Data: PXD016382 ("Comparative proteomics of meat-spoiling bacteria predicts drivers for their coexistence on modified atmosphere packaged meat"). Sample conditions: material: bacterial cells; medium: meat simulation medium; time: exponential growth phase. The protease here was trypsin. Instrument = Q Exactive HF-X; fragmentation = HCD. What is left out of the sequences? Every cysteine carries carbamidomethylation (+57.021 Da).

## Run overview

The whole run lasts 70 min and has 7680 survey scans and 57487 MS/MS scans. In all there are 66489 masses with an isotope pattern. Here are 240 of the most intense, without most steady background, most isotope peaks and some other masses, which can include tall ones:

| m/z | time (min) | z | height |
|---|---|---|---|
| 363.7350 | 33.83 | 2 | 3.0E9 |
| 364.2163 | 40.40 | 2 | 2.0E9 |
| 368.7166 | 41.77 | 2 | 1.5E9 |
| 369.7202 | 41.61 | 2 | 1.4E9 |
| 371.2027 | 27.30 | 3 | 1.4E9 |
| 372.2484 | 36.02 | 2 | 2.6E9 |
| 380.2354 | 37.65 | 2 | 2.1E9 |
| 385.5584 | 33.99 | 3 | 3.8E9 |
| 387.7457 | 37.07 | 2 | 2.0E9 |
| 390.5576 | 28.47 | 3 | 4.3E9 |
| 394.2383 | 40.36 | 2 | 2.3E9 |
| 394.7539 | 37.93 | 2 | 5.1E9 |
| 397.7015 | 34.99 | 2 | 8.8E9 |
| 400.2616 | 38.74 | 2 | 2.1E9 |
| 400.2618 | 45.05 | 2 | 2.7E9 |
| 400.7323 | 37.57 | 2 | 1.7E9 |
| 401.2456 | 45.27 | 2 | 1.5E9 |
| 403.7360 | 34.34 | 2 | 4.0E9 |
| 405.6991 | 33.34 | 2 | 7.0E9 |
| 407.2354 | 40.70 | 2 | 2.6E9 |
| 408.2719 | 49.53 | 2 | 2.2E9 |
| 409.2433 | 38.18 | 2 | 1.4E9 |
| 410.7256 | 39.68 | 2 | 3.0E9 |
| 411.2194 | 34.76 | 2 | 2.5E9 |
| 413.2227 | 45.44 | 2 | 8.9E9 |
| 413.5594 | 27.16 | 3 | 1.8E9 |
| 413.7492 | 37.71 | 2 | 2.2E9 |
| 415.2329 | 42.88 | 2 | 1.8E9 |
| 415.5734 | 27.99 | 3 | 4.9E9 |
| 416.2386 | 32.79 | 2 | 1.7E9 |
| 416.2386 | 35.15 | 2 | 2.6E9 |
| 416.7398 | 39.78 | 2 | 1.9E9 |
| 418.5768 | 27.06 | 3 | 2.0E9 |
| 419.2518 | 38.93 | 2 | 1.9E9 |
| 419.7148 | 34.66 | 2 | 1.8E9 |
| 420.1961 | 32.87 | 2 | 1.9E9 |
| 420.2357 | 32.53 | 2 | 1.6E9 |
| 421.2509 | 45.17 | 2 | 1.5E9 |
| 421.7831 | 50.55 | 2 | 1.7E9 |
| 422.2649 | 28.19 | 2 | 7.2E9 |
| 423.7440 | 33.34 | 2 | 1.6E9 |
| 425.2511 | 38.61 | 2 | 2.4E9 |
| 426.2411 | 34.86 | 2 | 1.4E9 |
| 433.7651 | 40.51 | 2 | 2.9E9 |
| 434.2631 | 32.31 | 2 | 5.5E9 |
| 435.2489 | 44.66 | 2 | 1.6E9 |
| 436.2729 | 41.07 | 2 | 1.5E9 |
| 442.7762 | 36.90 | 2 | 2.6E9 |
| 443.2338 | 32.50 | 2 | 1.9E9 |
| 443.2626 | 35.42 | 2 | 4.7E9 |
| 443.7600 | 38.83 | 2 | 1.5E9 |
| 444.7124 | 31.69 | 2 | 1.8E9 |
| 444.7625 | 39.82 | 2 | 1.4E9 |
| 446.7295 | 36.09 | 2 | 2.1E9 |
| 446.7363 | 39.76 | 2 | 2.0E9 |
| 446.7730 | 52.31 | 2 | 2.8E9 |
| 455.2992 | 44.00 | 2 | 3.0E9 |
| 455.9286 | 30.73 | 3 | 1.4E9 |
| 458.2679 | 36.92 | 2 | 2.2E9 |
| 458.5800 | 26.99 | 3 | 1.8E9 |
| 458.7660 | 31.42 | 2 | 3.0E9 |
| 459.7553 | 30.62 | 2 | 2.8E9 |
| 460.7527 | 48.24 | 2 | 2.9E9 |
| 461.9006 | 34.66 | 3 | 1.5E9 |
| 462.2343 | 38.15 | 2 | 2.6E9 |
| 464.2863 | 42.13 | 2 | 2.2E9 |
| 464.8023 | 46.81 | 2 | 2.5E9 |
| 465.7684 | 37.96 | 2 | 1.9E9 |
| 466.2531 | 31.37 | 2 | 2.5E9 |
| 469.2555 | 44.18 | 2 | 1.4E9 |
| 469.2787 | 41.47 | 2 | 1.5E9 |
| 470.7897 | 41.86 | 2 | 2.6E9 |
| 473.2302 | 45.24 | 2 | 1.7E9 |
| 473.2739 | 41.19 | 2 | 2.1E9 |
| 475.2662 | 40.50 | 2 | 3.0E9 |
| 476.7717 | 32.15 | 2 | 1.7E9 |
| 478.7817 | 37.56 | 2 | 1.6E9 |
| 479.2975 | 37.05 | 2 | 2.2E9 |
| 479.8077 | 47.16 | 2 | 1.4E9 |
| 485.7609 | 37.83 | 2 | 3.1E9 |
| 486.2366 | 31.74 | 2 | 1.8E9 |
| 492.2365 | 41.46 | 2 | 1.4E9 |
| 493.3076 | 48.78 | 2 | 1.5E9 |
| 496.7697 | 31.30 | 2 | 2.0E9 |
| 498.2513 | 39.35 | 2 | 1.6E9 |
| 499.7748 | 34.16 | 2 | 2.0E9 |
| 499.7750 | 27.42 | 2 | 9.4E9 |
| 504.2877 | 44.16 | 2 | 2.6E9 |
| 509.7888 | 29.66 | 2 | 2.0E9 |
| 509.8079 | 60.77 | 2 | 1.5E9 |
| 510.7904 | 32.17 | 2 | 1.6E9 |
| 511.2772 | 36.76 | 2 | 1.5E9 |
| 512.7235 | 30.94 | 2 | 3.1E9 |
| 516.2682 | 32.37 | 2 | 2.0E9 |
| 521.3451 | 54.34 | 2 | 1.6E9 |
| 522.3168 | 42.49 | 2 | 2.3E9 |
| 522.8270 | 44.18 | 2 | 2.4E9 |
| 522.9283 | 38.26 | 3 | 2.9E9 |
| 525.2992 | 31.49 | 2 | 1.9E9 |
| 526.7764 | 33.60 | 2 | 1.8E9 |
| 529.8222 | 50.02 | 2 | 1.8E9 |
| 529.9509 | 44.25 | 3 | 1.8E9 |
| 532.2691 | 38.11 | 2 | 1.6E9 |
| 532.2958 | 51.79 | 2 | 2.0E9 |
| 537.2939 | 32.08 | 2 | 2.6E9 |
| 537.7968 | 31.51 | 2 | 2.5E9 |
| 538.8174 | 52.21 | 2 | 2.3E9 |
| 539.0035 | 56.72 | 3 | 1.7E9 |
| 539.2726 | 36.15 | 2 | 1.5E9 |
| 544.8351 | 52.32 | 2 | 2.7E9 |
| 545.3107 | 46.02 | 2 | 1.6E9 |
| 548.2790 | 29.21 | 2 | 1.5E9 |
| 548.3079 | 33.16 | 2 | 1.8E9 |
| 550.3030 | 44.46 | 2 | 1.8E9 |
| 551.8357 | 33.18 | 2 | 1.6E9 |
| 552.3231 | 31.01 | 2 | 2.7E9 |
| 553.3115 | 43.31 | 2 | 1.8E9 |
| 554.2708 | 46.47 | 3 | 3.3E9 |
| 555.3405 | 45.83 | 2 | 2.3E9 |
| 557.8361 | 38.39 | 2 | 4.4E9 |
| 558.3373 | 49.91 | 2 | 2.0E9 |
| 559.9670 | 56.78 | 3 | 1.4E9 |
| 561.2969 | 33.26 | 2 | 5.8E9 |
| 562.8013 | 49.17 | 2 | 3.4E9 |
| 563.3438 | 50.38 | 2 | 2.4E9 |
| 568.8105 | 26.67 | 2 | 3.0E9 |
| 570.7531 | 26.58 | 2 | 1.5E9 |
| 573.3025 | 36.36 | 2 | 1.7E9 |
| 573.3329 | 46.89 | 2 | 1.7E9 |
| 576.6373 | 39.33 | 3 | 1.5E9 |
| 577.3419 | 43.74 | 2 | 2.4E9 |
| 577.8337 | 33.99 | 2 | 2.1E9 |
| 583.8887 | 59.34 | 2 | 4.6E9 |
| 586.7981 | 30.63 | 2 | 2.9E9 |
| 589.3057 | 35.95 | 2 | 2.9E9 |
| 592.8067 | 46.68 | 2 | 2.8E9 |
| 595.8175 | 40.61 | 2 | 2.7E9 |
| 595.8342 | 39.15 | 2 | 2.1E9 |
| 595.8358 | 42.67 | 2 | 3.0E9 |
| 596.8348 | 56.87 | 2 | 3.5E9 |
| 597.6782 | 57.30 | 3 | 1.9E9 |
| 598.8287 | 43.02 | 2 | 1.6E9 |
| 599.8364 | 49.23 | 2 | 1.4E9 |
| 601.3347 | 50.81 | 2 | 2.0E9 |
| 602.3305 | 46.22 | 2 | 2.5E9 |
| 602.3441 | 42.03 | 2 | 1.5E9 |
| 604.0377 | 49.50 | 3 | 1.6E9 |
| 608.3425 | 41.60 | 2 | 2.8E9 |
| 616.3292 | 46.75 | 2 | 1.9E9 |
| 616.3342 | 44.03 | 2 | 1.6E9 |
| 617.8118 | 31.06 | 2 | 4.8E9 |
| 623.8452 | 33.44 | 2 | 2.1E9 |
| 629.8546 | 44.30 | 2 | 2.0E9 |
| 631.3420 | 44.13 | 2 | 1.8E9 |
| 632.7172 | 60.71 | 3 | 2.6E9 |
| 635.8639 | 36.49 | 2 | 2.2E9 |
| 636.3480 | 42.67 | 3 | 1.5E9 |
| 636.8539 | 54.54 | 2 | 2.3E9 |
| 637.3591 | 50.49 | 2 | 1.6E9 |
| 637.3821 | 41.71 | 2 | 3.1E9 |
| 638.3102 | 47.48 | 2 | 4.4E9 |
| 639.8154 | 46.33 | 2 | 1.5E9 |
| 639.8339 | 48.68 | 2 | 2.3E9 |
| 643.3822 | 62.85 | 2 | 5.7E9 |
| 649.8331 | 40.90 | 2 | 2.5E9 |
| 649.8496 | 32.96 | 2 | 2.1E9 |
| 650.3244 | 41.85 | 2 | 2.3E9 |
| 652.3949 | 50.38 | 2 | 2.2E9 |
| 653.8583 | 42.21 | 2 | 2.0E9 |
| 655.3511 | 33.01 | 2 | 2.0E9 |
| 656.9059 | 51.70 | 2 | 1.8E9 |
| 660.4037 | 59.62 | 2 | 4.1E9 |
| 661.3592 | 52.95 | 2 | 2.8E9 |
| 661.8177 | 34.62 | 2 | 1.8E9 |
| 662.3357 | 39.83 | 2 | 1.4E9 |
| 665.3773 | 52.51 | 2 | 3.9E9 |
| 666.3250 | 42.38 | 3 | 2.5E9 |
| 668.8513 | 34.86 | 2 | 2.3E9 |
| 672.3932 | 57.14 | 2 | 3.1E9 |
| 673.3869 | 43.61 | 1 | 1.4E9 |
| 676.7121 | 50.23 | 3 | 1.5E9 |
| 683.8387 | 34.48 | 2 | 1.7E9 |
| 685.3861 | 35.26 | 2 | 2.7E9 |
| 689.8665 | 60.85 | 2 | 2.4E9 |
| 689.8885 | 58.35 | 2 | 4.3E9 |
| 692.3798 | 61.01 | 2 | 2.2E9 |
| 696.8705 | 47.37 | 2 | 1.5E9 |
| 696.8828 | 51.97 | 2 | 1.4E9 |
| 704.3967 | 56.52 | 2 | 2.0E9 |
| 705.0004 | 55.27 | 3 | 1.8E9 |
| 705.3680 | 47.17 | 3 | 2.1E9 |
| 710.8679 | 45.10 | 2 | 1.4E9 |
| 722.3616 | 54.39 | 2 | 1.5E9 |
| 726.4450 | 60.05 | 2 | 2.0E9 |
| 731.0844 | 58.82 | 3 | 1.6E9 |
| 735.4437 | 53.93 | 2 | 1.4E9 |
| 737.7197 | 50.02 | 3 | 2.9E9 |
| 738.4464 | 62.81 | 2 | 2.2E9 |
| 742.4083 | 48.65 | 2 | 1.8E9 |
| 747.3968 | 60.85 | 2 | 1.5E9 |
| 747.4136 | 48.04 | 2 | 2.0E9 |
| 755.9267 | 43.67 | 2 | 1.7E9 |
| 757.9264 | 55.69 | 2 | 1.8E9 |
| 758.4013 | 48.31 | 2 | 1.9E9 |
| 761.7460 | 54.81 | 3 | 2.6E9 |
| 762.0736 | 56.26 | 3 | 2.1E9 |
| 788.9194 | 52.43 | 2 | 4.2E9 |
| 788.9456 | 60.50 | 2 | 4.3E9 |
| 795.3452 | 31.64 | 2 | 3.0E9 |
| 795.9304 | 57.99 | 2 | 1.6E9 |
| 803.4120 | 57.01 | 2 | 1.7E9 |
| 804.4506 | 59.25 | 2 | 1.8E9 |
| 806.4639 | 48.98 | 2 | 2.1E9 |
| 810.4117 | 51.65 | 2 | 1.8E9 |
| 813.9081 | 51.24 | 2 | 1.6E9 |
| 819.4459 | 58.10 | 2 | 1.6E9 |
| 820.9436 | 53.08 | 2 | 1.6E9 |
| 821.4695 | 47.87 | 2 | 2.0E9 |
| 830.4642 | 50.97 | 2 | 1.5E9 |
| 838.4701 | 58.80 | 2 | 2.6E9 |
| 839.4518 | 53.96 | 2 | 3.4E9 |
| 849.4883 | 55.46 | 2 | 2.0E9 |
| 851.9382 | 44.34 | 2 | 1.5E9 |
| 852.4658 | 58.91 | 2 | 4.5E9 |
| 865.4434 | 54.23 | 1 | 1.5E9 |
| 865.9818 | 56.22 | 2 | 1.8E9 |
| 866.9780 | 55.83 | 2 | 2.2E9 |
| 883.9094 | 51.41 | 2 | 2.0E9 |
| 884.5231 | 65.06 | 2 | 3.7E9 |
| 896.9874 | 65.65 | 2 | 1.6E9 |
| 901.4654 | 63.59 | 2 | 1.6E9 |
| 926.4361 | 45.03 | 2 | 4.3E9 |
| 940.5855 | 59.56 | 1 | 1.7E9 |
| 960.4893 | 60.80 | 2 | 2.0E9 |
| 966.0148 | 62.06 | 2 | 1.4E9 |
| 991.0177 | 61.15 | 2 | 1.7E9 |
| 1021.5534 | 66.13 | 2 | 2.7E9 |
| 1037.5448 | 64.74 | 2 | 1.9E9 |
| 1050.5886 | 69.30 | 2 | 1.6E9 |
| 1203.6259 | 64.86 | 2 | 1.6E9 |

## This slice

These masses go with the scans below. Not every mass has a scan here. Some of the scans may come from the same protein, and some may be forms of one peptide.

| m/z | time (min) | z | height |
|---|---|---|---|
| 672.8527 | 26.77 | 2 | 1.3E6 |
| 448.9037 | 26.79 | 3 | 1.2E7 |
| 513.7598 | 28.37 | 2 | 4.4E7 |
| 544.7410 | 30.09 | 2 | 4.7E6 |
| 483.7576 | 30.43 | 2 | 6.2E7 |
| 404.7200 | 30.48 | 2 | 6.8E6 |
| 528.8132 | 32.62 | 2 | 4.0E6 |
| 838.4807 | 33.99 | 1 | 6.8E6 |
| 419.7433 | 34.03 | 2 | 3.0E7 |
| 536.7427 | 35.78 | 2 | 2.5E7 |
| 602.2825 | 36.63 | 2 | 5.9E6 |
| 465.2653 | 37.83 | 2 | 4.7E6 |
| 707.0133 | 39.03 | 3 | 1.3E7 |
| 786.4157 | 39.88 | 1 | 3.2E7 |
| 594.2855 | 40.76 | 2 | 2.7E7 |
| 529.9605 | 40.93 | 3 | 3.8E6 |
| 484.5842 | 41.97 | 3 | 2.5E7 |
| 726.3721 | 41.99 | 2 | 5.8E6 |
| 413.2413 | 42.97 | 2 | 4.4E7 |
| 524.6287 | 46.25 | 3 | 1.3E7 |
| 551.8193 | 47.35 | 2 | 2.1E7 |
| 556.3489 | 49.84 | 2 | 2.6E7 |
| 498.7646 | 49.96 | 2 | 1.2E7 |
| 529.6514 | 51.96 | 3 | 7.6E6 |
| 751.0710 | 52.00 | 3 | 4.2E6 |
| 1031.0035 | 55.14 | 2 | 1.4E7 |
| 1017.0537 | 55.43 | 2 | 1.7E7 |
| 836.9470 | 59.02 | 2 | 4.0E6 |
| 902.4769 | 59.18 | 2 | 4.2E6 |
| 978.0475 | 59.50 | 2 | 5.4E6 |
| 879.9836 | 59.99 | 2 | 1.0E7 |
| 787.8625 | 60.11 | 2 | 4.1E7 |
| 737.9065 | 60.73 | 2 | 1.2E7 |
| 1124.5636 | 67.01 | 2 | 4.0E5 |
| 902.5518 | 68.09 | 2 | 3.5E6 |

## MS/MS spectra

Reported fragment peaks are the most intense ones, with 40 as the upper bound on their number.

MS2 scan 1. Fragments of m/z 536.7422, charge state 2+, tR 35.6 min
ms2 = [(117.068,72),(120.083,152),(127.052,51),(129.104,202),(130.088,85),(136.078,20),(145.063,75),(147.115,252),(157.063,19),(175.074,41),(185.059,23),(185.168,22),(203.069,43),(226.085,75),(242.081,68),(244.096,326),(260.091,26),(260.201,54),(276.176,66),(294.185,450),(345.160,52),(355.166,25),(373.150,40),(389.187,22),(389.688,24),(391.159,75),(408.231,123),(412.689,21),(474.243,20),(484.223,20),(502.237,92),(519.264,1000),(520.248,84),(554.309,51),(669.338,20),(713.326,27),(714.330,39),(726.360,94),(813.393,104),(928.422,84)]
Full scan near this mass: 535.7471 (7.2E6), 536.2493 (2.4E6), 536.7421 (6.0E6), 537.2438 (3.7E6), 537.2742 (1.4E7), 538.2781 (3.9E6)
Match: GSDSGDYMLK (0.99)
Protein: Putative aldehyde dehydrogenase AldA (BTBSAS_90104, A0A1D2JTI4)
Ions assigned: 147.115 (y1), 129.104 (y1-H2O), 813.393 (y7), 726.360 (y6), 130.088 (y1-NH3), 928.422 (y8), 145.063 (b2), 117.068 (a2), 242.081 (b3-H2O), 260.201 (y2), 127.052 (b2-H2O), 554.309 (y4), 260.091 (b3), 355.166 (y6-NH3++), 669.338 (y5), 136.078 (immonium Y)

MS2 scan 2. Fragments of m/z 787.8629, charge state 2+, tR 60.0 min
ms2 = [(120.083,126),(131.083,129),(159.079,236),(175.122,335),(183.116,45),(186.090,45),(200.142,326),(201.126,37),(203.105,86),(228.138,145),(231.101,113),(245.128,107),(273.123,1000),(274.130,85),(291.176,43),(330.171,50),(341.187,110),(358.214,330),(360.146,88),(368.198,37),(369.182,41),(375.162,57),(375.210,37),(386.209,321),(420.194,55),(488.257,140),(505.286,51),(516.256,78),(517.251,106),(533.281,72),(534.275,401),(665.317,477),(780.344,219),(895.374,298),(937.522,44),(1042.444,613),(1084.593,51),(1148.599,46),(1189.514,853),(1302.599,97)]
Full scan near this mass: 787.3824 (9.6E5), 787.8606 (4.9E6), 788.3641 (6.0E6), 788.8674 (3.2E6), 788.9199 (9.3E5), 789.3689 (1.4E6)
Match: SANIFFDDMPFDR (0.99)
Protein: Putative aldehyde dehydrogenase AldA (BTBSAS_90104, A0A1D2JTI4)
Ions assigned: 273.123 (b3), 1189.514 (y9), 1042.444 (y8), 665.317 (y5), 534.275 (y4), 175.122 (y1), 358.214 (a4), 200.142 (int NI-CO), 386.209 (b4), 895.374 (y7), 159.079 (b2), 780.344 (y6), 228.138 (int NI), 131.083 (a2), 120.083 (immonium F), 245.128 (a3), 517.251 (y4-NH3), 1302.599 (y10), 516.256 (b5-NH3), 533.281 (b5), 420.194 (y3-NH3), 505.286 (a5), 186.090 (int AN), 369.182 (b4-NH3), 368.198 (b4-H2O), 375.210 (int NIF)

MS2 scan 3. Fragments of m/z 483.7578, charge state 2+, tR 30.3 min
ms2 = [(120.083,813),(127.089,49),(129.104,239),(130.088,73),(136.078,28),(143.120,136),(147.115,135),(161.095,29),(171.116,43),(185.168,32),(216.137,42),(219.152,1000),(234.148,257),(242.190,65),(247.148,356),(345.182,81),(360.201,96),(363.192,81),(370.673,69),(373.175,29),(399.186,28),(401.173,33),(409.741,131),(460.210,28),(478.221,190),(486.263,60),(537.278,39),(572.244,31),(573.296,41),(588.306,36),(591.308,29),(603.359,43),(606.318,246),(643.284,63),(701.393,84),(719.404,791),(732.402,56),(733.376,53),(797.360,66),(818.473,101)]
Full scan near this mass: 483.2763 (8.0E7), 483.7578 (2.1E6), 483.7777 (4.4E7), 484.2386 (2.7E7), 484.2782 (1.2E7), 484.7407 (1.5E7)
Match: TSQITSAMK (0.90)
Protein: ATP synthase gamma chain (atpG, A0A1D2LG36)
Ions assigned: 147.115 (y1), 130.088 (y1-NH3), 537.278 (y5), 161.095 (a2)

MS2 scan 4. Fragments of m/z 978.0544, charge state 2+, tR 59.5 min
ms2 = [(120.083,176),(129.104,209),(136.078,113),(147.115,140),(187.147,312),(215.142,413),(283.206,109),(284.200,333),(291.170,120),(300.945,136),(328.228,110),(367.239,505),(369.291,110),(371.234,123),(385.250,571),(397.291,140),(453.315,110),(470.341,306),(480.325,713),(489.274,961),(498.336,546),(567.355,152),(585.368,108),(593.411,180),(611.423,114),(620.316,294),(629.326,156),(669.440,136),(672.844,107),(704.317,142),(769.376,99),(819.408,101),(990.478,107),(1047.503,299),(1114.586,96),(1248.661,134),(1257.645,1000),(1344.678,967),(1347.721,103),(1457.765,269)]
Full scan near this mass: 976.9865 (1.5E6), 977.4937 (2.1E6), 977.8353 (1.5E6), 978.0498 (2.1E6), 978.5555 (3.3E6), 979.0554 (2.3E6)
Match: TILGLISPLGGNAQMPTSGK (0.99)
Protein: Putative ABC transporter, ATP-binding protein (BTBSAS_20161, A0A2X0S8J4)
Ions assigned: 1257.645 (y13), 1344.678 (y14), 489.274 (y5), 480.325 (b5-H2O), 385.250 (b4), 498.336 (b5), 367.239 (b4-H2O), 215.142 (b2), 284.200 (int ILG), 187.147 (a2), 470.341 (a5), 1047.503 (y11), 620.316 (y6), 1457.765 (y15), 129.104 (y1-H2O), 593.411 (b6-H2O), 629.326 (y13++), 147.115 (y1), 371.234 (int GLIS), 291.170 (y3), 611.423 (b6), 328.228 (b3), 672.844 (y14++), 990.478 (y10), 819.408 (y8)

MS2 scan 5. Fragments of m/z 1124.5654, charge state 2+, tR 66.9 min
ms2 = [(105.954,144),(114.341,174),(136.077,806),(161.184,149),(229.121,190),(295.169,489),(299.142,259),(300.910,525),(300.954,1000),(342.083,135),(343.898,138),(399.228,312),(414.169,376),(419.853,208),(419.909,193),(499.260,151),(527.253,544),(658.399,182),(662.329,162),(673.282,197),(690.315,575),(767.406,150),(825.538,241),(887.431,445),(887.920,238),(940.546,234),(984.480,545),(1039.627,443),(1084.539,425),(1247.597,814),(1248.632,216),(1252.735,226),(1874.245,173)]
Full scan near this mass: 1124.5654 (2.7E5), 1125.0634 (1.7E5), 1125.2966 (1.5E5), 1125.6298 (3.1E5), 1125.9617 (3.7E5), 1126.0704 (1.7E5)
Match: unassigned

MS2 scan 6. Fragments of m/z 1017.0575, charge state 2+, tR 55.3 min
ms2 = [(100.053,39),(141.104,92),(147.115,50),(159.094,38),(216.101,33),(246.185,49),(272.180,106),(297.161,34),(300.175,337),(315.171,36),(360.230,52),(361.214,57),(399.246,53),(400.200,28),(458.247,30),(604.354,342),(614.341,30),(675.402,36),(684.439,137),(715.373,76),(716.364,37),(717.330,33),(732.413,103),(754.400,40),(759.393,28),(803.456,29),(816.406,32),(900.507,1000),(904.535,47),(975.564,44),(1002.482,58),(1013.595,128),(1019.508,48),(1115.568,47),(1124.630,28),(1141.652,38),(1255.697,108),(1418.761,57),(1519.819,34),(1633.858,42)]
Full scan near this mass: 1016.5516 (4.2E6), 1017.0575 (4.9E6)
Match: IWVNTYNQIPAGAPFGGVK as its M+1 isotope (0.99)
Protein: Putative aldehyde dehydrogenase AldA (BTBSAS_90104, A0A1D2JTI4)
Ions assigned: 900.507 (y10), 604.354 (y6), 300.175 (b2), 1013.595 (y11), 1255.697 (y13), 272.180 (a2), 732.413 (y8), 1002.482 (b8-NH3), 1418.761 (y14), 399.246 (b3), 360.230 (y4), 147.115 (y1), 246.185 (y2), 1019.508 (b8), 1115.568 (b9-NH3), 1633.858 (y16), 1141.652 (y12), 159.094 (immonium W), 315.171 (int VNT), 297.161 (int PAGA), 1519.819 (y15), 216.101 (int NT), 458.247 (int PFGGV), 614.341 (b5), 803.456 (y9), 759.393 (b6-H2O), 1124.630 (y12-NH3)

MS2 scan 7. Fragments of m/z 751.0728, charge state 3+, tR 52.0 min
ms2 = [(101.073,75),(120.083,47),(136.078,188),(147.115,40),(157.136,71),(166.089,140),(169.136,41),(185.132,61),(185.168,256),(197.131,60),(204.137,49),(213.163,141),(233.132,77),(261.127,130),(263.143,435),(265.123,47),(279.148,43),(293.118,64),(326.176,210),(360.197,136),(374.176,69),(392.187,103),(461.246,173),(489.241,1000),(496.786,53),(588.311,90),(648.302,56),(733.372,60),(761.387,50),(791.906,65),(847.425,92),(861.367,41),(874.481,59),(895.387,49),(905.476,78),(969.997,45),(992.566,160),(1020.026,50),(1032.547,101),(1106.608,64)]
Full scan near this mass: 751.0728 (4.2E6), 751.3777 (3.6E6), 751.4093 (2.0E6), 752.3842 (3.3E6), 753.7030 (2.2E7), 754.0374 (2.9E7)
Match: VLYENGDLQLNPGDHLGLVGK (0.90)
Protein: Putative ABC transporter, ATP-binding protein (BTBSAS_20161, A0A2X0S8J4)
Ions assigned: 185.168 (a2), 136.078 (immonium Y), 992.566 (y10), 213.163 (b2), 101.073 (immonium Q), 1106.608 (y11), 496.786 (y10++), 1020.026 (y19++), 204.137 (y2), 147.115 (y1)
Probably mixed in: LAQEVQGNEHISALIESEQR (3+, m/z 751.06): 185.132 (b2), 648.302 (y5), 761.387 (y6), 874.481 (y7), 1032.547 (y9)

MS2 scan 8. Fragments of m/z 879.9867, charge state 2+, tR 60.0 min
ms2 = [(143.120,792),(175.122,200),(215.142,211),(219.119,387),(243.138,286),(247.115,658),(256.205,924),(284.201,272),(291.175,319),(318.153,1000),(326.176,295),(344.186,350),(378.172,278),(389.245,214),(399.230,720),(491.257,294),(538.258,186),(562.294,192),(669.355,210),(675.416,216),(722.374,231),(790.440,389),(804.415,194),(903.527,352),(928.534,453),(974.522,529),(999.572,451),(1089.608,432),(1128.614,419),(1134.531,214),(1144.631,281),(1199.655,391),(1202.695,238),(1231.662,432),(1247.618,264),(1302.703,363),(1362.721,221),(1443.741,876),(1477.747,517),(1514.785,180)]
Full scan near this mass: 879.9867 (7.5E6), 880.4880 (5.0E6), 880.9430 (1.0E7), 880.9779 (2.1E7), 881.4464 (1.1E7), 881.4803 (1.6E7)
Match: IETIASGLGINVMGLDR (0.99)
Protein: Putative ABC transporter, ATP-binding protein (BTBSAS_20161, A0A2X0S8J4)
Ions assigned: 974.522 (y9), 1231.662 (y12), 1302.703 (y13), 344.186 (b3), 326.176 (b3-H2O), 243.138 (b2), 1144.631 (y11), 284.201 (int LGI), 215.142 (a2), 175.122 (y1), 804.415 (y7)
Probably mixed in: M(+15.99)VAPVLDEISEELGDK (2+, m/z 880.95): 247.115 (b2), 318.153 (b3), 1134.531 (y10), 1247.618 (y11), 1443.741 (y13), 1514.785 (y14)

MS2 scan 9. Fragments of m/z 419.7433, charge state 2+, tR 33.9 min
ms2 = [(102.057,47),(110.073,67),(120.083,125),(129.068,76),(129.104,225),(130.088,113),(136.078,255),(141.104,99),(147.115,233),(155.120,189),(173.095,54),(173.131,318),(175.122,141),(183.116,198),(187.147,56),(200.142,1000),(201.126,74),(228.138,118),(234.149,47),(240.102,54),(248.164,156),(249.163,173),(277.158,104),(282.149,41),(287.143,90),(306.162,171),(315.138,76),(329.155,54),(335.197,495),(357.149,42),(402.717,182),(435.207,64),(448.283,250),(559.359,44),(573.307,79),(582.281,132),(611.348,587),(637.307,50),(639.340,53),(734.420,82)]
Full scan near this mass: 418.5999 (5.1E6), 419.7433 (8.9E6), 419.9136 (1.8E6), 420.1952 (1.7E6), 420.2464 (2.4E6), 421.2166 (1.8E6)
Match: NIYISTK (0.99)
Protein: Putative aldehyde dehydrogenase AldA (BTBSAS_90104, A0A1D2JTI4)
Ions assigned: 200.142 (a2), 611.348 (y5), 335.197 (y3), 173.131 (int IS-CO), 136.078 (immonium Y), 448.283 (y4), 147.115 (y1), 129.104 (y1-H2O), 183.116 (int IS-H2O), 249.163 (int IY-CO), 248.164 (y2), 228.138 (b2), 130.088 (y1-NH3), 277.158 (int IY), 573.307 (b5-H2O), 201.126 (int IS)

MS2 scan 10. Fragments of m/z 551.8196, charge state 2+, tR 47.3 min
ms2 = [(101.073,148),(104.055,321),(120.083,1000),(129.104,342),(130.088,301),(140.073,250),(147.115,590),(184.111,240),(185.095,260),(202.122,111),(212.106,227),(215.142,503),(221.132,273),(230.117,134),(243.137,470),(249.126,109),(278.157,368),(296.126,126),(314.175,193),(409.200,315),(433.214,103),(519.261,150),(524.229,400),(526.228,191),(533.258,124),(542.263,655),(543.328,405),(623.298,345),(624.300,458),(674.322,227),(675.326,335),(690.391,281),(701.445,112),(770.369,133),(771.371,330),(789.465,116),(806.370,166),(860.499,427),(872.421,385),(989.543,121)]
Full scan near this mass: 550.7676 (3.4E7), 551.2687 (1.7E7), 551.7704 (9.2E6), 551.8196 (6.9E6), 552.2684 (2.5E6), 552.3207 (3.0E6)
Match: IEAVFPAVEK (0.99)
Protein: Putative transcriptional regulator/sugar kinase, ROK familly (BTBSAS_50114, A0A1D2LPF9)
Ions assigned: 120.083 (immonium F), 147.115 (y1), 215.142 (a2), 243.137 (b2), 860.499 (y8), 129.104 (y1-H2O), 130.088 (y1-NH3), 690.391 (y6), 314.175 (b3), 989.543 (y9), 789.465 (y7)
Probably mixed in: QTTFVDMMK (2+, m/z 550.77): 230.117 (b2), 278.157 (y2), 409.200 (y3), 524.229 (y4), 623.298 (y5), 770.369 (y6)

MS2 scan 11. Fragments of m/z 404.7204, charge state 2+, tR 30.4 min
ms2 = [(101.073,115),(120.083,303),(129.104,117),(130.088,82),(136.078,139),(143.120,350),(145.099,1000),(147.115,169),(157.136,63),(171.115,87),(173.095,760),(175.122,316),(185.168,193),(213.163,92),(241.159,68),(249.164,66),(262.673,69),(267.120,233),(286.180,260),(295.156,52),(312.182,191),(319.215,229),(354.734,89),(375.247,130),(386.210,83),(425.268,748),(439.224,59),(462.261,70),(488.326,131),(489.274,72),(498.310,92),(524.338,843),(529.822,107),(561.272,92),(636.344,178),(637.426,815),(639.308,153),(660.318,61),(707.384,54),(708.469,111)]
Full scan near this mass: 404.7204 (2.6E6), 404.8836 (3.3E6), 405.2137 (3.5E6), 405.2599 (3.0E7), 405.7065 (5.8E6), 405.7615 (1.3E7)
Match: TAFENVK (0.99)
Protein: Putative aldehyde dehydrogenase AldA (BTBSAS_90104, A0A1D2JTI4)
Ions assigned: 145.099 (a2), 173.095 (b2), 120.083 (immonium F), 636.344 (y5), 147.115 (y1), 129.104 (y1-H2O), 130.088 (y1-NH3), 489.274 (y4), 707.384 (y6)
Probably mixed in: TALVIHR (2+, m/z 405.26): 175.122 (y1), 286.180 (b3), 312.182 (y2), 425.268 (y3), 524.338 (y4), 637.426 (y5)

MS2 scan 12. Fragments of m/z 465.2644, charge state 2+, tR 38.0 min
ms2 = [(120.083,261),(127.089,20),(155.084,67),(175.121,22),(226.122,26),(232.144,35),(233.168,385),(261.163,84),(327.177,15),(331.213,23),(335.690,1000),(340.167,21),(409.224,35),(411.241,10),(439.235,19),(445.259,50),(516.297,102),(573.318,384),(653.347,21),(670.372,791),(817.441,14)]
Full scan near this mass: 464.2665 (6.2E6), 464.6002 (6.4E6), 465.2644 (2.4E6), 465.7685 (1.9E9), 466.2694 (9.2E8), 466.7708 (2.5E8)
Match: no peptide assigned

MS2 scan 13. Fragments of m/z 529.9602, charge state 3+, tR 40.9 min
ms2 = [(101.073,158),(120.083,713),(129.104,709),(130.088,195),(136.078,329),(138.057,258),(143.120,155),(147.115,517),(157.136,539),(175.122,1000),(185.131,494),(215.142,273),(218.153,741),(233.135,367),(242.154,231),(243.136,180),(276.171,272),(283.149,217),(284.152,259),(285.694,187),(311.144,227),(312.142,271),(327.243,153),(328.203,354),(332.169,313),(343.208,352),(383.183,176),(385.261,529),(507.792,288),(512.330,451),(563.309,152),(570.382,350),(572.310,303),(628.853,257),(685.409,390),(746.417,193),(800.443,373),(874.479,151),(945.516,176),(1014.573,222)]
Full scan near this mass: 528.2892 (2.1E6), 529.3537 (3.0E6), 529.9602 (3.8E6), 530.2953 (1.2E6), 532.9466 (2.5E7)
Match: LAM(+15.99)IETLDN(+0.98)GKPIR (0.99)
Protein: Putative aldehyde dehydrogenase AldA (BTBSAS_90104, A0A1D2JTI4)
Ions assigned: 175.122 (y1), 157.136 (a2), 385.261 (y3), 185.131 (b2), 685.409 (y6), 800.443 (y7), 343.208 (y6++), 570.382 (y5), 332.169 (b3), 572.310 (y10++), 507.792 (y9++), 628.853 (y11++), 1014.573 (y9), 285.694 (y5++), 563.309 (y10-H2O++)

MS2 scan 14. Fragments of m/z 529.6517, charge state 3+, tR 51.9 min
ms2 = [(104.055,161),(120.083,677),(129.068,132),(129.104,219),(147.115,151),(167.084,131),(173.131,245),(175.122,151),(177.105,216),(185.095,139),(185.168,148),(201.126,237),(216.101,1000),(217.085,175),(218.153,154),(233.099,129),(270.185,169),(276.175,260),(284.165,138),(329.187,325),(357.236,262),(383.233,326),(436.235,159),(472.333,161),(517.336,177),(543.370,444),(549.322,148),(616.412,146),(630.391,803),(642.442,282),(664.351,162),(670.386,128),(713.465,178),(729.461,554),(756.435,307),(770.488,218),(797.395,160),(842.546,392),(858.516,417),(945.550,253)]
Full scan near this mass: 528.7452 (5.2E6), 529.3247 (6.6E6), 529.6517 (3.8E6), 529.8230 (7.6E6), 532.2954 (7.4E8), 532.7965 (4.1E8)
Match: VAKEEIFGPVASVIK (0.90)
Protein: Putative aldehyde dehydrogenase AldA (BTBSAS_90104, A0A1D2JTI4)
Ions assigned: 120.083 (immonium F), 357.236 (y7++), 129.104 (y1-H2O), 770.488 (y8), 713.465 (y7), 147.115 (y1), 616.412 (y6), 670.386 (b6)
Probably mixed in: LSSEVAAILR (2+, m/z 529.82): 175.122 (y1), 201.126 (b2), 472.333 (y4), 543.370 (y5), 642.442 (y6), 858.516 (y8), 945.550 (y9)

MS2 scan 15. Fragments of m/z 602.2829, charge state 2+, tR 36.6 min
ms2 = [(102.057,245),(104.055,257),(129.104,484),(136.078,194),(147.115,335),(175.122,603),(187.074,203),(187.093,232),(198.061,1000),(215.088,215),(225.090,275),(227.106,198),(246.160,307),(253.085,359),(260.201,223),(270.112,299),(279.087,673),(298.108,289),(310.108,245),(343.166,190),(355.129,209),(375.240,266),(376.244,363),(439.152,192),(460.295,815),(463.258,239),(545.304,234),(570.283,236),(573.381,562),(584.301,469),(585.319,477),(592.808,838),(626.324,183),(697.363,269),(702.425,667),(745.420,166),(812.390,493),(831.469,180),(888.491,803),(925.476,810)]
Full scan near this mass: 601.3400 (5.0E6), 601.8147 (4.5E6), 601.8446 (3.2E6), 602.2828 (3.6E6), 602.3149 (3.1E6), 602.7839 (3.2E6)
Match: MM(+15.99)LDAYSQTK (0.55); M(+15.99)MLDAYSQTK (0.45)
The doubt is over which residue is modified.
Protein: Putative aldehyde dehydrogenase AldA (BTBSAS_90104, A0A1D2JTI4)
Ions assigned for the first candidate: 925.476 (y8), 279.087 (b2), 812.390 (y7), 129.104 (y1-H2O), 147.115 (y1), 697.363 (y6), 104.055 (immonium M), 463.258 (y4), 570.283 (prec-CH4SO++), 215.088 (b2-CH4SO), 136.078 (immonium Y), 626.324 (y5)

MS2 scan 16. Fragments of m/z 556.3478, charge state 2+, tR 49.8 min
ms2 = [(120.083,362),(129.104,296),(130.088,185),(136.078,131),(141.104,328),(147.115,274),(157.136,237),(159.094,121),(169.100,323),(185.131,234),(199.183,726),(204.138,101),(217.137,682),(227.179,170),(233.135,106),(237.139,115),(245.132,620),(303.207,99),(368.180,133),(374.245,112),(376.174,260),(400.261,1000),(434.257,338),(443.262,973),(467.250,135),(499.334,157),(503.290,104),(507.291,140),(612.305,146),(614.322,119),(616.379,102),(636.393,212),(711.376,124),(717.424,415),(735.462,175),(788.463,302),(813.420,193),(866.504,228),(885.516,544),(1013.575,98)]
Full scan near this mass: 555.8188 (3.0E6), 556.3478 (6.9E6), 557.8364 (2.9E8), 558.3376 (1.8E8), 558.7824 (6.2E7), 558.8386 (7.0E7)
Match: LIPATLELGGK (0.99)
Protein: Putative aldehyde dehydrogenase AldA (BTBSAS_90104, A0A1D2JTI4)
Ions assigned: 443.262 (y9++), 199.183 (a2), 885.516 (y9), 717.424 (y7), 434.257 (y9-H2O++), 788.463 (y8), 129.104 (y1-H2O), 147.115 (y1), 130.088 (y1-NH3), 227.179 (b2), 374.245 (y4), 503.290 (y5), 616.379 (y6), 204.138 (y2)

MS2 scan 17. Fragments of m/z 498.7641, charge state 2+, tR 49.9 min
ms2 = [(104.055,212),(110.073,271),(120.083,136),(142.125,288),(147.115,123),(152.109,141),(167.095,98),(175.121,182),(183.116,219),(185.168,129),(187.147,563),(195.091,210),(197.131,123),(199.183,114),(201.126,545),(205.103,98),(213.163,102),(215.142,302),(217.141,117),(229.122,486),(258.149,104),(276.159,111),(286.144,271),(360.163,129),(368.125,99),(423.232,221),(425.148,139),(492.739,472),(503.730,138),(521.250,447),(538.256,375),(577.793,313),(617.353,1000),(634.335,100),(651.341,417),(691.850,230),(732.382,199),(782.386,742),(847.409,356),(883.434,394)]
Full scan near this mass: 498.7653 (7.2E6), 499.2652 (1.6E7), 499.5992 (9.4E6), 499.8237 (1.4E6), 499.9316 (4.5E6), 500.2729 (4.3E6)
Match: LTMIDFEK (0.99)
Protein: Putative transcriptional regulator/sugar kinase, ROK familly (BTBSAS_50114, A0A1D2LPF9)
Ions assigned: 782.386 (y6), 187.147 (a2), 651.341 (y5), 883.434 (y7), 538.256 (y4), 215.142 (b2), 423.232 (y3), 104.055 (immonium M), 120.083 (immonium F), 360.163 (int MID), 147.115 (y1), 197.131 (b2-H2O), 276.159 (y2), 258.149 (y2-H2O)

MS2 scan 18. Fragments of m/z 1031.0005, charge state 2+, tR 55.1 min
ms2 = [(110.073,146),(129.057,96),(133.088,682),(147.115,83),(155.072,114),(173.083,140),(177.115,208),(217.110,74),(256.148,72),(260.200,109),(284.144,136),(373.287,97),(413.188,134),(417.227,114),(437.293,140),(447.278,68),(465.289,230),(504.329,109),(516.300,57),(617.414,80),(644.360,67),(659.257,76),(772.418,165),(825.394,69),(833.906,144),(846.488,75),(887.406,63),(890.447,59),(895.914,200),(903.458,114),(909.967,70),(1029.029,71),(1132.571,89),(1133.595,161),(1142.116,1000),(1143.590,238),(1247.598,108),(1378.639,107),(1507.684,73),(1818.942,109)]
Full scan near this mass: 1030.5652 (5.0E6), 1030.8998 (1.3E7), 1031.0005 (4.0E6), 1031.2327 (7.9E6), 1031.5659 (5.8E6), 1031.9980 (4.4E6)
Match: VGLPWEMDTQMGAQVNQR as its M+1 isotope (0.99)
Protein: Putative aldehyde dehydrogenase AldA (BTBSAS_90104, A0A1D2JTI4)
Ions assigned: 895.914 (y15++), 772.418 (y7), 417.227 (y3), 903.458 (y8), 1247.598 (y11), 1378.639 (y12), 1132.571 (y10), 1507.684 (y13), 644.360 (y5), 887.406 (y15-NH3++), 516.300 (y4)

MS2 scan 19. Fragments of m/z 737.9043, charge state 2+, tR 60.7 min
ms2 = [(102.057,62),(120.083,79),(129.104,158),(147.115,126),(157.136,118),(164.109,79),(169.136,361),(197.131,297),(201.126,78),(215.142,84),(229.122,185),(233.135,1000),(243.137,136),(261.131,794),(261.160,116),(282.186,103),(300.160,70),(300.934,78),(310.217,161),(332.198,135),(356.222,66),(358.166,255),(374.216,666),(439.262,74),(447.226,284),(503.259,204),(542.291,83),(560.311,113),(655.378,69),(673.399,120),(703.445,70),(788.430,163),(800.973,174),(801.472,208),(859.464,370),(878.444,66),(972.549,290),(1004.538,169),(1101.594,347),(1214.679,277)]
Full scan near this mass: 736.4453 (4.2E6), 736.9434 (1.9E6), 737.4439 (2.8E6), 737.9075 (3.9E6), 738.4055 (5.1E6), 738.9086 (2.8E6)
Match: M(+15.99)LLEIADLIDANK (0.99)
Protein: Putative aldehyde dehydrogenase AldA (BTBSAS_90104, A0A1D2JTI4)
Ions assigned: 233.135 (a2), 261.131 (b2), 374.216 (b3), 859.464 (y8), 1101.594 (y10), 197.131 (b2-CH4SO), 972.549 (y9), 447.226 (y4), 1214.679 (y11), 503.259 (b4), 229.122 (int DL), 788.430 (y7), 310.217 (b3-CH4SO), 129.104 (y1-H2O), 243.137 (int LE), 332.198 (y3), 147.115 (y1), 673.399 (y6), 261.160 (y2), 560.311 (y5), 215.142 (int LE-CO), 201.126 (int DL-CO), 439.262 (b4-CH4SO), 300.160 (int IAD), 356.222 (int LLE), 102.057 (immonium E)

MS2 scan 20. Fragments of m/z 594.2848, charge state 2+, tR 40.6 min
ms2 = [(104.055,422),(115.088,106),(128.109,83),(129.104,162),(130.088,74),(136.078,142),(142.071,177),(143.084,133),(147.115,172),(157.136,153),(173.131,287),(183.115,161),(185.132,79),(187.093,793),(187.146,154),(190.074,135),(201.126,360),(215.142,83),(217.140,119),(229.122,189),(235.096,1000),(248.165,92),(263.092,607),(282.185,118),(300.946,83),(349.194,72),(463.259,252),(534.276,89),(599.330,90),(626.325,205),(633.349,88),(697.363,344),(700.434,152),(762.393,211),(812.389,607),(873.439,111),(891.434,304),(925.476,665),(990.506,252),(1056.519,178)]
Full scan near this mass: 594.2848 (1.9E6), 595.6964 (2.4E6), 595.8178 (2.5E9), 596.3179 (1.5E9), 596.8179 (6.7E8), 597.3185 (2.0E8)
Match: MMLDAYSQTK (0.99)
Protein: Putative aldehyde dehydrogenase AldA (BTBSAS_90104, A0A1D2JTI4)
Ions assigned: 235.096 (a2), 925.476 (y8), 812.389 (y7), 263.092 (b2), 104.055 (immonium M), 201.126 (int LD-CO), 697.363 (y6), 463.259 (y4), 626.325 (y5), 229.122 (int LD), 1056.519 (y9), 147.115 (y1), 129.104 (y1-H2O), 136.078 (immonium Y), 248.165 (y2), 130.088 (y1-NH3)

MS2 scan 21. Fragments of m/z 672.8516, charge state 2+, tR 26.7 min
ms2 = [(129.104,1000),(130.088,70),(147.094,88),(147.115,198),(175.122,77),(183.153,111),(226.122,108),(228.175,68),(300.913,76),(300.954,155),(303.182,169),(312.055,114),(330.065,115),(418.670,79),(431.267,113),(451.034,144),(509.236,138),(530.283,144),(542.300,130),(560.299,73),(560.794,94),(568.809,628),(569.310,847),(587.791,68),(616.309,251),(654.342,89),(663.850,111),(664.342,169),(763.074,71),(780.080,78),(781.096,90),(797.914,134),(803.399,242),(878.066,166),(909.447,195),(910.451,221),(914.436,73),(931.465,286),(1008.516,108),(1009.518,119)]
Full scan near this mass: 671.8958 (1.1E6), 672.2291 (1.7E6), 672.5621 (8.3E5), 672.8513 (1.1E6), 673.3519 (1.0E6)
Match: IGDKQEELEQR (0.99)
Protein: Putative ABC transporter, ATP-binding protein (BTBSAS_20161, A0A2X0S8J4)
Ions assigned: 931.465 (y7), 616.309 (y10++), 803.399 (y6), 303.182 (y2), 664.342 (prec-NH3++), 530.283 (y8++), 542.300 (b5), 663.850 (prec-H2O++), 175.122 (y1), 914.436 (y7-NH3), 587.791 (y9++)

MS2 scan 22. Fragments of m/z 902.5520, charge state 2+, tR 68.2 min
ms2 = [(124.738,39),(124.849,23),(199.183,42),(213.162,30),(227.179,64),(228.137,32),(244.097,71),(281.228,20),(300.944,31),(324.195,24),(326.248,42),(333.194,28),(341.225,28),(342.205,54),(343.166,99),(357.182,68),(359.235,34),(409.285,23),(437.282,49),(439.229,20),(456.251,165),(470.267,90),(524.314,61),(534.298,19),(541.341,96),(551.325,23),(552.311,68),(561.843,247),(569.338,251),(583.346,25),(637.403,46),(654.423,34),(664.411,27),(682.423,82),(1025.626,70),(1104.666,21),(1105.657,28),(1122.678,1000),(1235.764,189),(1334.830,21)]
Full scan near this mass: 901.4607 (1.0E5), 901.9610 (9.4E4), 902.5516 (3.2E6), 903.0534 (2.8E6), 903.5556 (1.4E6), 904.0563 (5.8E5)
Match: LLDQVLPPGVVNLITGR (0.90)
Protein: Putative aldehyde dehydrogenase AldA (BTBSAS_90104, A0A1D2JTI4)
Ions assigned: 1122.678 (y11), 569.338 (b5), 561.843 (y11++), 1235.764 (y12), 456.251 (int LDQV), 343.166 (int DQV), 541.341 (a5), 470.267 (b4), 682.423 (b6), 244.097 (int DQ), 1025.626 (y10), 357.182 (int LDQ), 552.311 (b5-NH3), 227.179 (b2), 342.205 (b3), 199.183 (a2), 654.423 (a6), 228.137 (int QV), 213.162 (int VL), 341.225 (int QVL), 1105.657 (y11-NH3), 333.194 (y3), 664.411 (b6-H2O), 324.195 (b3-H2O), 551.325 (b5-H2O), 1334.830 (y13), 1104.666 (y11-H2O)

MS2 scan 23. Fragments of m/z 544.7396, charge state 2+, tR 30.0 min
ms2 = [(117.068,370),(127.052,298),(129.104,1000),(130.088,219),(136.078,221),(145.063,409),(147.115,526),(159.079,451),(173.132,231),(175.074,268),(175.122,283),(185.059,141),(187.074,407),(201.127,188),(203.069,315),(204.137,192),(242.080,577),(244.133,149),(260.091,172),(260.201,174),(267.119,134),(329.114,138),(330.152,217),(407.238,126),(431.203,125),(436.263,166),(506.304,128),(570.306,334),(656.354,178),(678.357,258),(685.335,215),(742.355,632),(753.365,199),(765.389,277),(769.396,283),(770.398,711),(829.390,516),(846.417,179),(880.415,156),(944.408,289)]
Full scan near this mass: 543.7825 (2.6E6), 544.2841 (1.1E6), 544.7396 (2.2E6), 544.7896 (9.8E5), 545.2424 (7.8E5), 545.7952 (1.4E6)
Relative to scan 1, the neutral mass is about 15.99 Da heavier. Shared peaks include that scan's b2, b3, y1 and y2. Moved by the same mass: scan 1's y4 to 570.306, y5 to 685.335, y6 to 742.355, y7 to 829.390, y8 to 944.408.
Match: GSDSGDYM(+15.99)LK (0.99)
Protein: Putative aldehyde dehydrogenase AldA (BTBSAS_90104, A0A1D2JTI4)
Ions assigned: 129.104 (y1-H2O), 742.355 (y6), 242.080 (b3-H2O), 147.115 (y1), 829.390 (y7), 145.063 (b2), 117.068 (a2), 570.306 (y4), 203.069 (int SD), 127.052 (b2-H2O), 944.408 (y8), 765.389 (y7-CH4SO), 175.074 (int SD-CO), 678.357 (y6-CH4SO), 136.078 (immonium Y), 130.088 (y1-NH3), 685.335 (y5), 260.201 (y2), 260.091 (b3), 880.415 (y8-CH4SO), 185.059 (int SD-H2O), 329.114 (b4-H2O), 506.304 (y4-CH4SO), 407.238 (y3)

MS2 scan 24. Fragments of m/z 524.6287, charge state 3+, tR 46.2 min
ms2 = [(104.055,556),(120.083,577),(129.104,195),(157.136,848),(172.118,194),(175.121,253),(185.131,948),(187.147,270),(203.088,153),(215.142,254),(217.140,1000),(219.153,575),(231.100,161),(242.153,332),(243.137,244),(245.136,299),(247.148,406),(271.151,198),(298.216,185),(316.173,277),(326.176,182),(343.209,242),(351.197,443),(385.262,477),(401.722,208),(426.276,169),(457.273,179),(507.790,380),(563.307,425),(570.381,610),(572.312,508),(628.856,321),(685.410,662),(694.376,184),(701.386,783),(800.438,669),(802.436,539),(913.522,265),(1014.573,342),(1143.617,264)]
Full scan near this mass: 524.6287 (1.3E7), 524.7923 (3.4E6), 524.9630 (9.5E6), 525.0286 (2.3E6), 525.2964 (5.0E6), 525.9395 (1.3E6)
Relative to scan 13, the neutral mass is about 15.99 Da lighter. Recurring here: that scan's y5, y6, y6++, y7, y9, y9++, y10++ and y11++. Moved by the same mass: that scan's b3 to 316.173.
Match: LAMIETLDN(+0.98)GKPIR (0.99)
Protein: Putative aldehyde dehydrogenase AldA (BTBSAS_90104, A0A1D2JTI4)
Ions assigned: 217.140 (int MI-CO), 185.131 (b2), 157.136 (a2), 800.438 (y7), 685.410 (y6), 570.381 (y5), 104.055 (immonium M), 572.312 (y10++), 385.262 (y3), 563.307 (y10-H2O++), 507.790 (y9++), 1014.573 (y9), 628.856 (y11++), 245.136 (int MI), 316.173 (b3), 187.147 (int TL-CO), 913.522 (y8), 1143.617 (y10), 215.142 (int TL), 175.121 (y1), 243.137 (int IE), 343.209 (y6++), 694.376 (y12++), 457.273 (int IETL), 231.100 (int ET), 203.088 (int AM)

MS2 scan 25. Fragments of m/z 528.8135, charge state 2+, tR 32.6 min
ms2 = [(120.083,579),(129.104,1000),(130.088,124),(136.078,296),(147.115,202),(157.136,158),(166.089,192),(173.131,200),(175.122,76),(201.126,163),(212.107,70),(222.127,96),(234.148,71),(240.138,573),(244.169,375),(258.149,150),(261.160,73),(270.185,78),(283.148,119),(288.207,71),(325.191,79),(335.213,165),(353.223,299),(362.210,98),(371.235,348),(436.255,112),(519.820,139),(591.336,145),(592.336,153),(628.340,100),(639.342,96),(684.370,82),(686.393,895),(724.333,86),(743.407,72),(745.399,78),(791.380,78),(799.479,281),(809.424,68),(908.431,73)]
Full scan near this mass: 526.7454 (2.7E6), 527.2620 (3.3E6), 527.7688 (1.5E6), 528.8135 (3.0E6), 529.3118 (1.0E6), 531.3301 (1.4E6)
Match: EKLPNLTNK (0.99)
Protein: Putative ABC transporter, ATP-binding protein (BTBSAS_20161, A0A2X0S8J4)
Ions assigned: 129.104 (y1-H2O), 686.393 (y6), 240.138 (b2-H2O), 371.235 (b3), 353.223 (b3-H2O), 799.479 (y7), 147.115 (y1), 258.149 (b2), 130.088 (y1-NH3), 362.210 (y3), 325.191 (int LPN), 261.160 (y2)

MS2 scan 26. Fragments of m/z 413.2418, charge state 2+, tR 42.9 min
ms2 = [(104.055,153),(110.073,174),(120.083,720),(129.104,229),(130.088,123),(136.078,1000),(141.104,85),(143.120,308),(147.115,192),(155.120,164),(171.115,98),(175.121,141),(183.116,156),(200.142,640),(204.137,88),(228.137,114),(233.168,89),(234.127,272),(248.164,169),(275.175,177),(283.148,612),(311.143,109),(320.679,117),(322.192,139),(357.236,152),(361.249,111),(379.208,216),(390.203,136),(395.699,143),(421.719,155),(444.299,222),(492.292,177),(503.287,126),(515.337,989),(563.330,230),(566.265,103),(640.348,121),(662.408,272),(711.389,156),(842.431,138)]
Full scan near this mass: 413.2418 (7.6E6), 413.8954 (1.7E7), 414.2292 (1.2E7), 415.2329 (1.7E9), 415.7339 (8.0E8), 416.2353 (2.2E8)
Match: YFAGVIR (0.95)
Protein: Putative aldehyde dehydrogenase AldA (BTBSAS_90104, A0A1D2JTI4)
Ions assigned: 136.078 (immonium Y), 515.337 (y5), 120.083 (immonium F), 283.148 (a2), 662.408 (y6), 444.299 (y4), 175.121 (y1), 311.143 (b2)
Probably mixed in: NIGIMAHIDAGK (3+, m/z 413.89): 147.115 (y1), 204.137 (y2), 228.137 (b2), 275.175 (y3), 390.203 (y4), 503.287 (y5), 640.348 (y6), 711.389 (y7), 842.431 (y8)

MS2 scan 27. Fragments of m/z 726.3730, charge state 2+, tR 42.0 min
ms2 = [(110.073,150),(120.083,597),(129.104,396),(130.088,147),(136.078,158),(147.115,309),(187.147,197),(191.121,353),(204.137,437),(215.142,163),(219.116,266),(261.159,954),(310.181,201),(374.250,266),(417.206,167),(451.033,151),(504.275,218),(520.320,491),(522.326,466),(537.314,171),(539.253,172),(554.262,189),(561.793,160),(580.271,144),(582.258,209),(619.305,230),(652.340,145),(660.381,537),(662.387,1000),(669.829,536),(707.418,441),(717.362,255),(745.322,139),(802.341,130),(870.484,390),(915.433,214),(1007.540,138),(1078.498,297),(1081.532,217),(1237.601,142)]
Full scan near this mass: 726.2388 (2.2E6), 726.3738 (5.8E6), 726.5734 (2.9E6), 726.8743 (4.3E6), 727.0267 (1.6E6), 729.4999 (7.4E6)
Match: ITDDHYGLYIGGK (0.99)
Protein: Putative aldehyde dehydrogenase AldA (BTBSAS_90104, A0A1D2JTI4)
Ions assigned: 261.159 (y3), 669.829 (y12++), 707.418 (y7), 204.137 (y2), 129.104 (y1-H2O), 870.484 (y8), 147.115 (y1), 1078.498 (b9), 717.362 (prec-H2O++), 619.305 (y11++), 504.275 (y9++), 915.433 (b8), 582.258 (b5), 187.147 (a2), 554.262 (a5), 537.314 (y5), 215.142 (b2), 561.793 (y10++), 136.078 (immonium Y), 110.073 (immonium H), 130.088 (y1-NH3), 1237.601 (y11), 745.322 (b6), 1007.540 (y9), 802.341 (b7)

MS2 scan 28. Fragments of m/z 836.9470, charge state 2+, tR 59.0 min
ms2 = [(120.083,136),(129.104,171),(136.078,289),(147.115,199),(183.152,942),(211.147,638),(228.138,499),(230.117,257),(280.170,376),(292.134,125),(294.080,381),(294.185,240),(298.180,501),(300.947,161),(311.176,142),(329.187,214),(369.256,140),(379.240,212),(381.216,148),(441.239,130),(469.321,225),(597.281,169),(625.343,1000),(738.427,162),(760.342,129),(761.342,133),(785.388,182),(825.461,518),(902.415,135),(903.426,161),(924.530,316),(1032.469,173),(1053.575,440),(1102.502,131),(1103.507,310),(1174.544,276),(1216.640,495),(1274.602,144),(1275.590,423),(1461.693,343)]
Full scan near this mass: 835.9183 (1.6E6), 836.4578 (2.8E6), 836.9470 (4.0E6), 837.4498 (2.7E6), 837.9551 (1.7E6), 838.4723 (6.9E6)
Match: LNTQYEVSLPFSFK (0.99)
Protein: Putative transcriptional regulator/sugar kinase, ROK familly (BTBSAS_50114, A0A1D2LPF9)
Ions assigned: 625.343 (y5), 183.152 (int LP-CO), 211.147 (int LP), 825.461 (y7), 298.180 (int SLP), 228.138 (b2), 1216.640 (y10), 1053.575 (y9), 280.170 (int SLP-H2O), 924.530 (y8), 136.078 (immonium Y), 230.117 (int TQ), 294.185 (y2), 329.187 (b3), 147.115 (y1), 129.104 (y1-H2O), 738.427 (y6), 381.216 (y3), 311.176 (b3-H2O), 120.083 (immonium F), 292.134 (int QY)

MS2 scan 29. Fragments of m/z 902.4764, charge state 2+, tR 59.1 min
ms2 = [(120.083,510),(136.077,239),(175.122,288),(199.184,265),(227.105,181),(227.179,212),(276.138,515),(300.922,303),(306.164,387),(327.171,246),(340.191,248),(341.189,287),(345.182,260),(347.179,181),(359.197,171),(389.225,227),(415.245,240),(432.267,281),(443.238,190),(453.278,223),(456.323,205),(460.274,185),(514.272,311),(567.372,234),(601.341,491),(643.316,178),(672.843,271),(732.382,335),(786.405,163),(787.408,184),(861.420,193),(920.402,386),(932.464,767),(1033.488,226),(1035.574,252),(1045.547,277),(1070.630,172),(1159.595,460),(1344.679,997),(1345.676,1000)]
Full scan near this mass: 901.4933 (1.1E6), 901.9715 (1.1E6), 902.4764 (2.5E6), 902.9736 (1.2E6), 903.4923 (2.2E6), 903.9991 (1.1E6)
Match: GAFLAPTLLGNVDNN(+0.98)MR (0.75); GAFLAPTLLGN(+0.98)VDNNMR (0.05); other (0.20)
The doubt is over which residue is modified.
Protein: Putative aldehyde dehydrogenase AldA (BTBSAS_90104, A0A1D2JTI4), if the peptide is right
Ions assigned for the first candidate: 1345.676 (y12 13C), 1344.679 (y12), 276.138 (b3), 120.083 (immonium F), 306.164 (y2), 920.402 (y8), 175.122 (y1), 672.843 (y12++), 389.225 (b4), 1033.488 (y9)

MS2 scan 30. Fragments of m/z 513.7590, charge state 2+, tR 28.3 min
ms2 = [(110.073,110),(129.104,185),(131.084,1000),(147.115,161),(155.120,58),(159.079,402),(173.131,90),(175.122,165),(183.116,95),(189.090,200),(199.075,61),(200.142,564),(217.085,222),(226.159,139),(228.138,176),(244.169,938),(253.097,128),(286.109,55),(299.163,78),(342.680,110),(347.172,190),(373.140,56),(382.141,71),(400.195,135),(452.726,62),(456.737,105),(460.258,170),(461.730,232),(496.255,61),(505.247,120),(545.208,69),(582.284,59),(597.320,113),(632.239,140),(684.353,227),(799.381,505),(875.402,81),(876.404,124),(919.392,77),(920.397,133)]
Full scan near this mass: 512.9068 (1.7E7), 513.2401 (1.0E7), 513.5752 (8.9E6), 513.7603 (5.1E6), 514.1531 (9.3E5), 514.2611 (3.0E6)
Match: NLDSHLGDR (0.99)
Protein: ABC transporter permease (BTBSAS_60025, A0A1D2KTF5)
Ions assigned: 200.142 (a2), 799.381 (y7), 684.353 (y6), 347.172 (y3), 228.138 (b2), 460.258 (y4), 175.122 (y1), 400.195 (y7++), 505.247 (prec-NH3++), 597.320 (y5), 110.073 (immonium H), 342.680 (y6++), 456.737 (y8++), 299.163 (y5++)

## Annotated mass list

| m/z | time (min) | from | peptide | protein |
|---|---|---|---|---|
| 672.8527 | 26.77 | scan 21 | IGDKQEELEQR | Putative ABC transporter, ATP-binding protein (A0A2X0S8J4) |
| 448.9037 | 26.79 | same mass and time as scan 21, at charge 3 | IGDKQEELEQR | Putative ABC transporter, ATP-binding protein (A0A2X0S8J4) |
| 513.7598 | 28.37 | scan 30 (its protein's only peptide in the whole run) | NLDSHLGDR | ABC transporter permease (A0A1D2KTF5) (rests on one peptide) |
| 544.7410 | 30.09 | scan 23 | GSDSGDYM(+15.99)LK | Putative aldehyde dehydrogenase AldA (A0A1D2JTI4) |
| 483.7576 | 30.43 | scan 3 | TSQITSAMK | atpG |
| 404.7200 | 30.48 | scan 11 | TAFENVK | Putative aldehyde dehydrogenase AldA (A0A1D2JTI4) |
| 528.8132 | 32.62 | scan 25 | EKLPNLTNK | Putative ABC transporter, ATP-binding protein (A0A2X0S8J4) |
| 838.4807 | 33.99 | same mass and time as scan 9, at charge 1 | NIYISTK | Putative aldehyde dehydrogenase AldA (A0A1D2JTI4) |
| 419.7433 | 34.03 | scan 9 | NIYISTK | Putative aldehyde dehydrogenase AldA (A0A1D2JTI4) |
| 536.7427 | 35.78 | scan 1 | GSDSGDYMLK | Putative aldehyde dehydrogenase AldA (A0A1D2JTI4) |
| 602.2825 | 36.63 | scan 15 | MM(+15.99)LDAYSQTK (site uncertain) | Putative aldehyde dehydrogenase AldA (A0A1D2JTI4) |
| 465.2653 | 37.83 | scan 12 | not assigned | - |
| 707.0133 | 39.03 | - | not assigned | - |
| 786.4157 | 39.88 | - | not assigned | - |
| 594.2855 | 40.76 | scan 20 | MMLDAYSQTK | Putative aldehyde dehydrogenase AldA (A0A1D2JTI4) |
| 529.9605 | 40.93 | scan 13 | LAM(+15.99)IETLDN(+0.98)GKPIR | Putative aldehyde dehydrogenase AldA (A0A1D2JTI4) |
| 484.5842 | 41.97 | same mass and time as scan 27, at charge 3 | ITDDHYGLYIGGK | Putative aldehyde dehydrogenase AldA (A0A1D2JTI4) |
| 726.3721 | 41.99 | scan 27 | ITDDHYGLYIGGK | Putative aldehyde dehydrogenase AldA (A0A1D2JTI4) |
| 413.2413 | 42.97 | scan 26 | YFAGVIR | Putative aldehyde dehydrogenase AldA (A0A1D2JTI4) |
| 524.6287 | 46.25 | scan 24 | LAMIETLDN(+0.98)GKPIR | Putative aldehyde dehydrogenase AldA (A0A1D2JTI4) |
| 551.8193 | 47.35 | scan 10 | IEAVFPAVEK | Putative transcriptional regulator/sugar kinase, ROK familly (A0A1D2LPF9) |
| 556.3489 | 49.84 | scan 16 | LIPATLELGGK | Putative aldehyde dehydrogenase AldA (A0A1D2JTI4) |
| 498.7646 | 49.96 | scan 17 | LTMIDFEK | Putative transcriptional regulator/sugar kinase, ROK familly (A0A1D2LPF9) |
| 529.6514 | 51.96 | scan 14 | VAKEEIFGPVASVIK | Putative aldehyde dehydrogenase AldA (A0A1D2JTI4) |
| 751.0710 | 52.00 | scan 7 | VLYENGDLQLNPGDHLGLVGK | Putative ABC transporter, ATP-binding protein (A0A2X0S8J4) |
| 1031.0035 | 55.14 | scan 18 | VGLPWEMDTQMGAQVNQR as its M+1 isotope | Putative aldehyde dehydrogenase AldA (A0A1D2JTI4) |
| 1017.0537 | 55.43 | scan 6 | IWVNTYNQIPAGAPFGGVK as its M+1 isotope | Putative aldehyde dehydrogenase AldA (A0A1D2JTI4) |
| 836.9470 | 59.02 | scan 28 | LNTQYEVSLPFSFK | Putative transcriptional regulator/sugar kinase, ROK familly (A0A1D2LPF9) |
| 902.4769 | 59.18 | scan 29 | GAFLAPTLLGNVDNN(+0.98)MR (uncertain) | Putative aldehyde dehydrogenase AldA (A0A1D2JTI4), if the peptide is right |
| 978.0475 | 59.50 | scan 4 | TILGLISPLGGNAQMPTSGK | Putative ABC transporter, ATP-binding protein (A0A2X0S8J4) |
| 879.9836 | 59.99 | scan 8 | IETIASGLGINVMGLDR | Putative ABC transporter, ATP-binding protein (A0A2X0S8J4) |
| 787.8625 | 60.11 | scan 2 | SANIFFDDMPFDR | Putative aldehyde dehydrogenase AldA (A0A1D2JTI4) |
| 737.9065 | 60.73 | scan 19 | M(+15.99)LLEIADLIDANK | Putative aldehyde dehydrogenase AldA (A0A1D2JTI4) |
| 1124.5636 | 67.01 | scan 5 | not assigned | - |
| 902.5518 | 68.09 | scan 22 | LLDQVLPPGVVNLITGR | Putative aldehyde dehydrogenase AldA (A0A1D2JTI4) |

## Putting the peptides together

- Scans 1, 2, 6, 9, 11, 13, 14, 15, 16, 18, 19, 20, 22, 23, 24, 26 and 27: 14 peptides of Putative aldehyde dehydrogenase AldA (BTBSAS_90104, A0A1D2JTI4). These scans cover residues 4-16, 73-85, 88-101, 117-123, 193-219, 246-269, 308-332, 383-397, 439-457 and 468-484 of its 491 residues. Scan 29 may belong here too.
- Scans 4, 7, 8, 21 and 25: 5 peptides of Putative ABC transporter, ATP-binding protein (BTBSAS_20161, A0A2X0S8J4). These scans cover residues 17-37, 118-128, 137-153, 363-382 and 405-413 of its 521 residues.
- Scans 10, 17 and 28: 3 peptides of Putative transcriptional regulator/sugar kinase, ROK familly (BTBSAS_50114, A0A1D2LPF9). These scans cover residues 153-160, 292-301 and 326-339 of its 339 residues.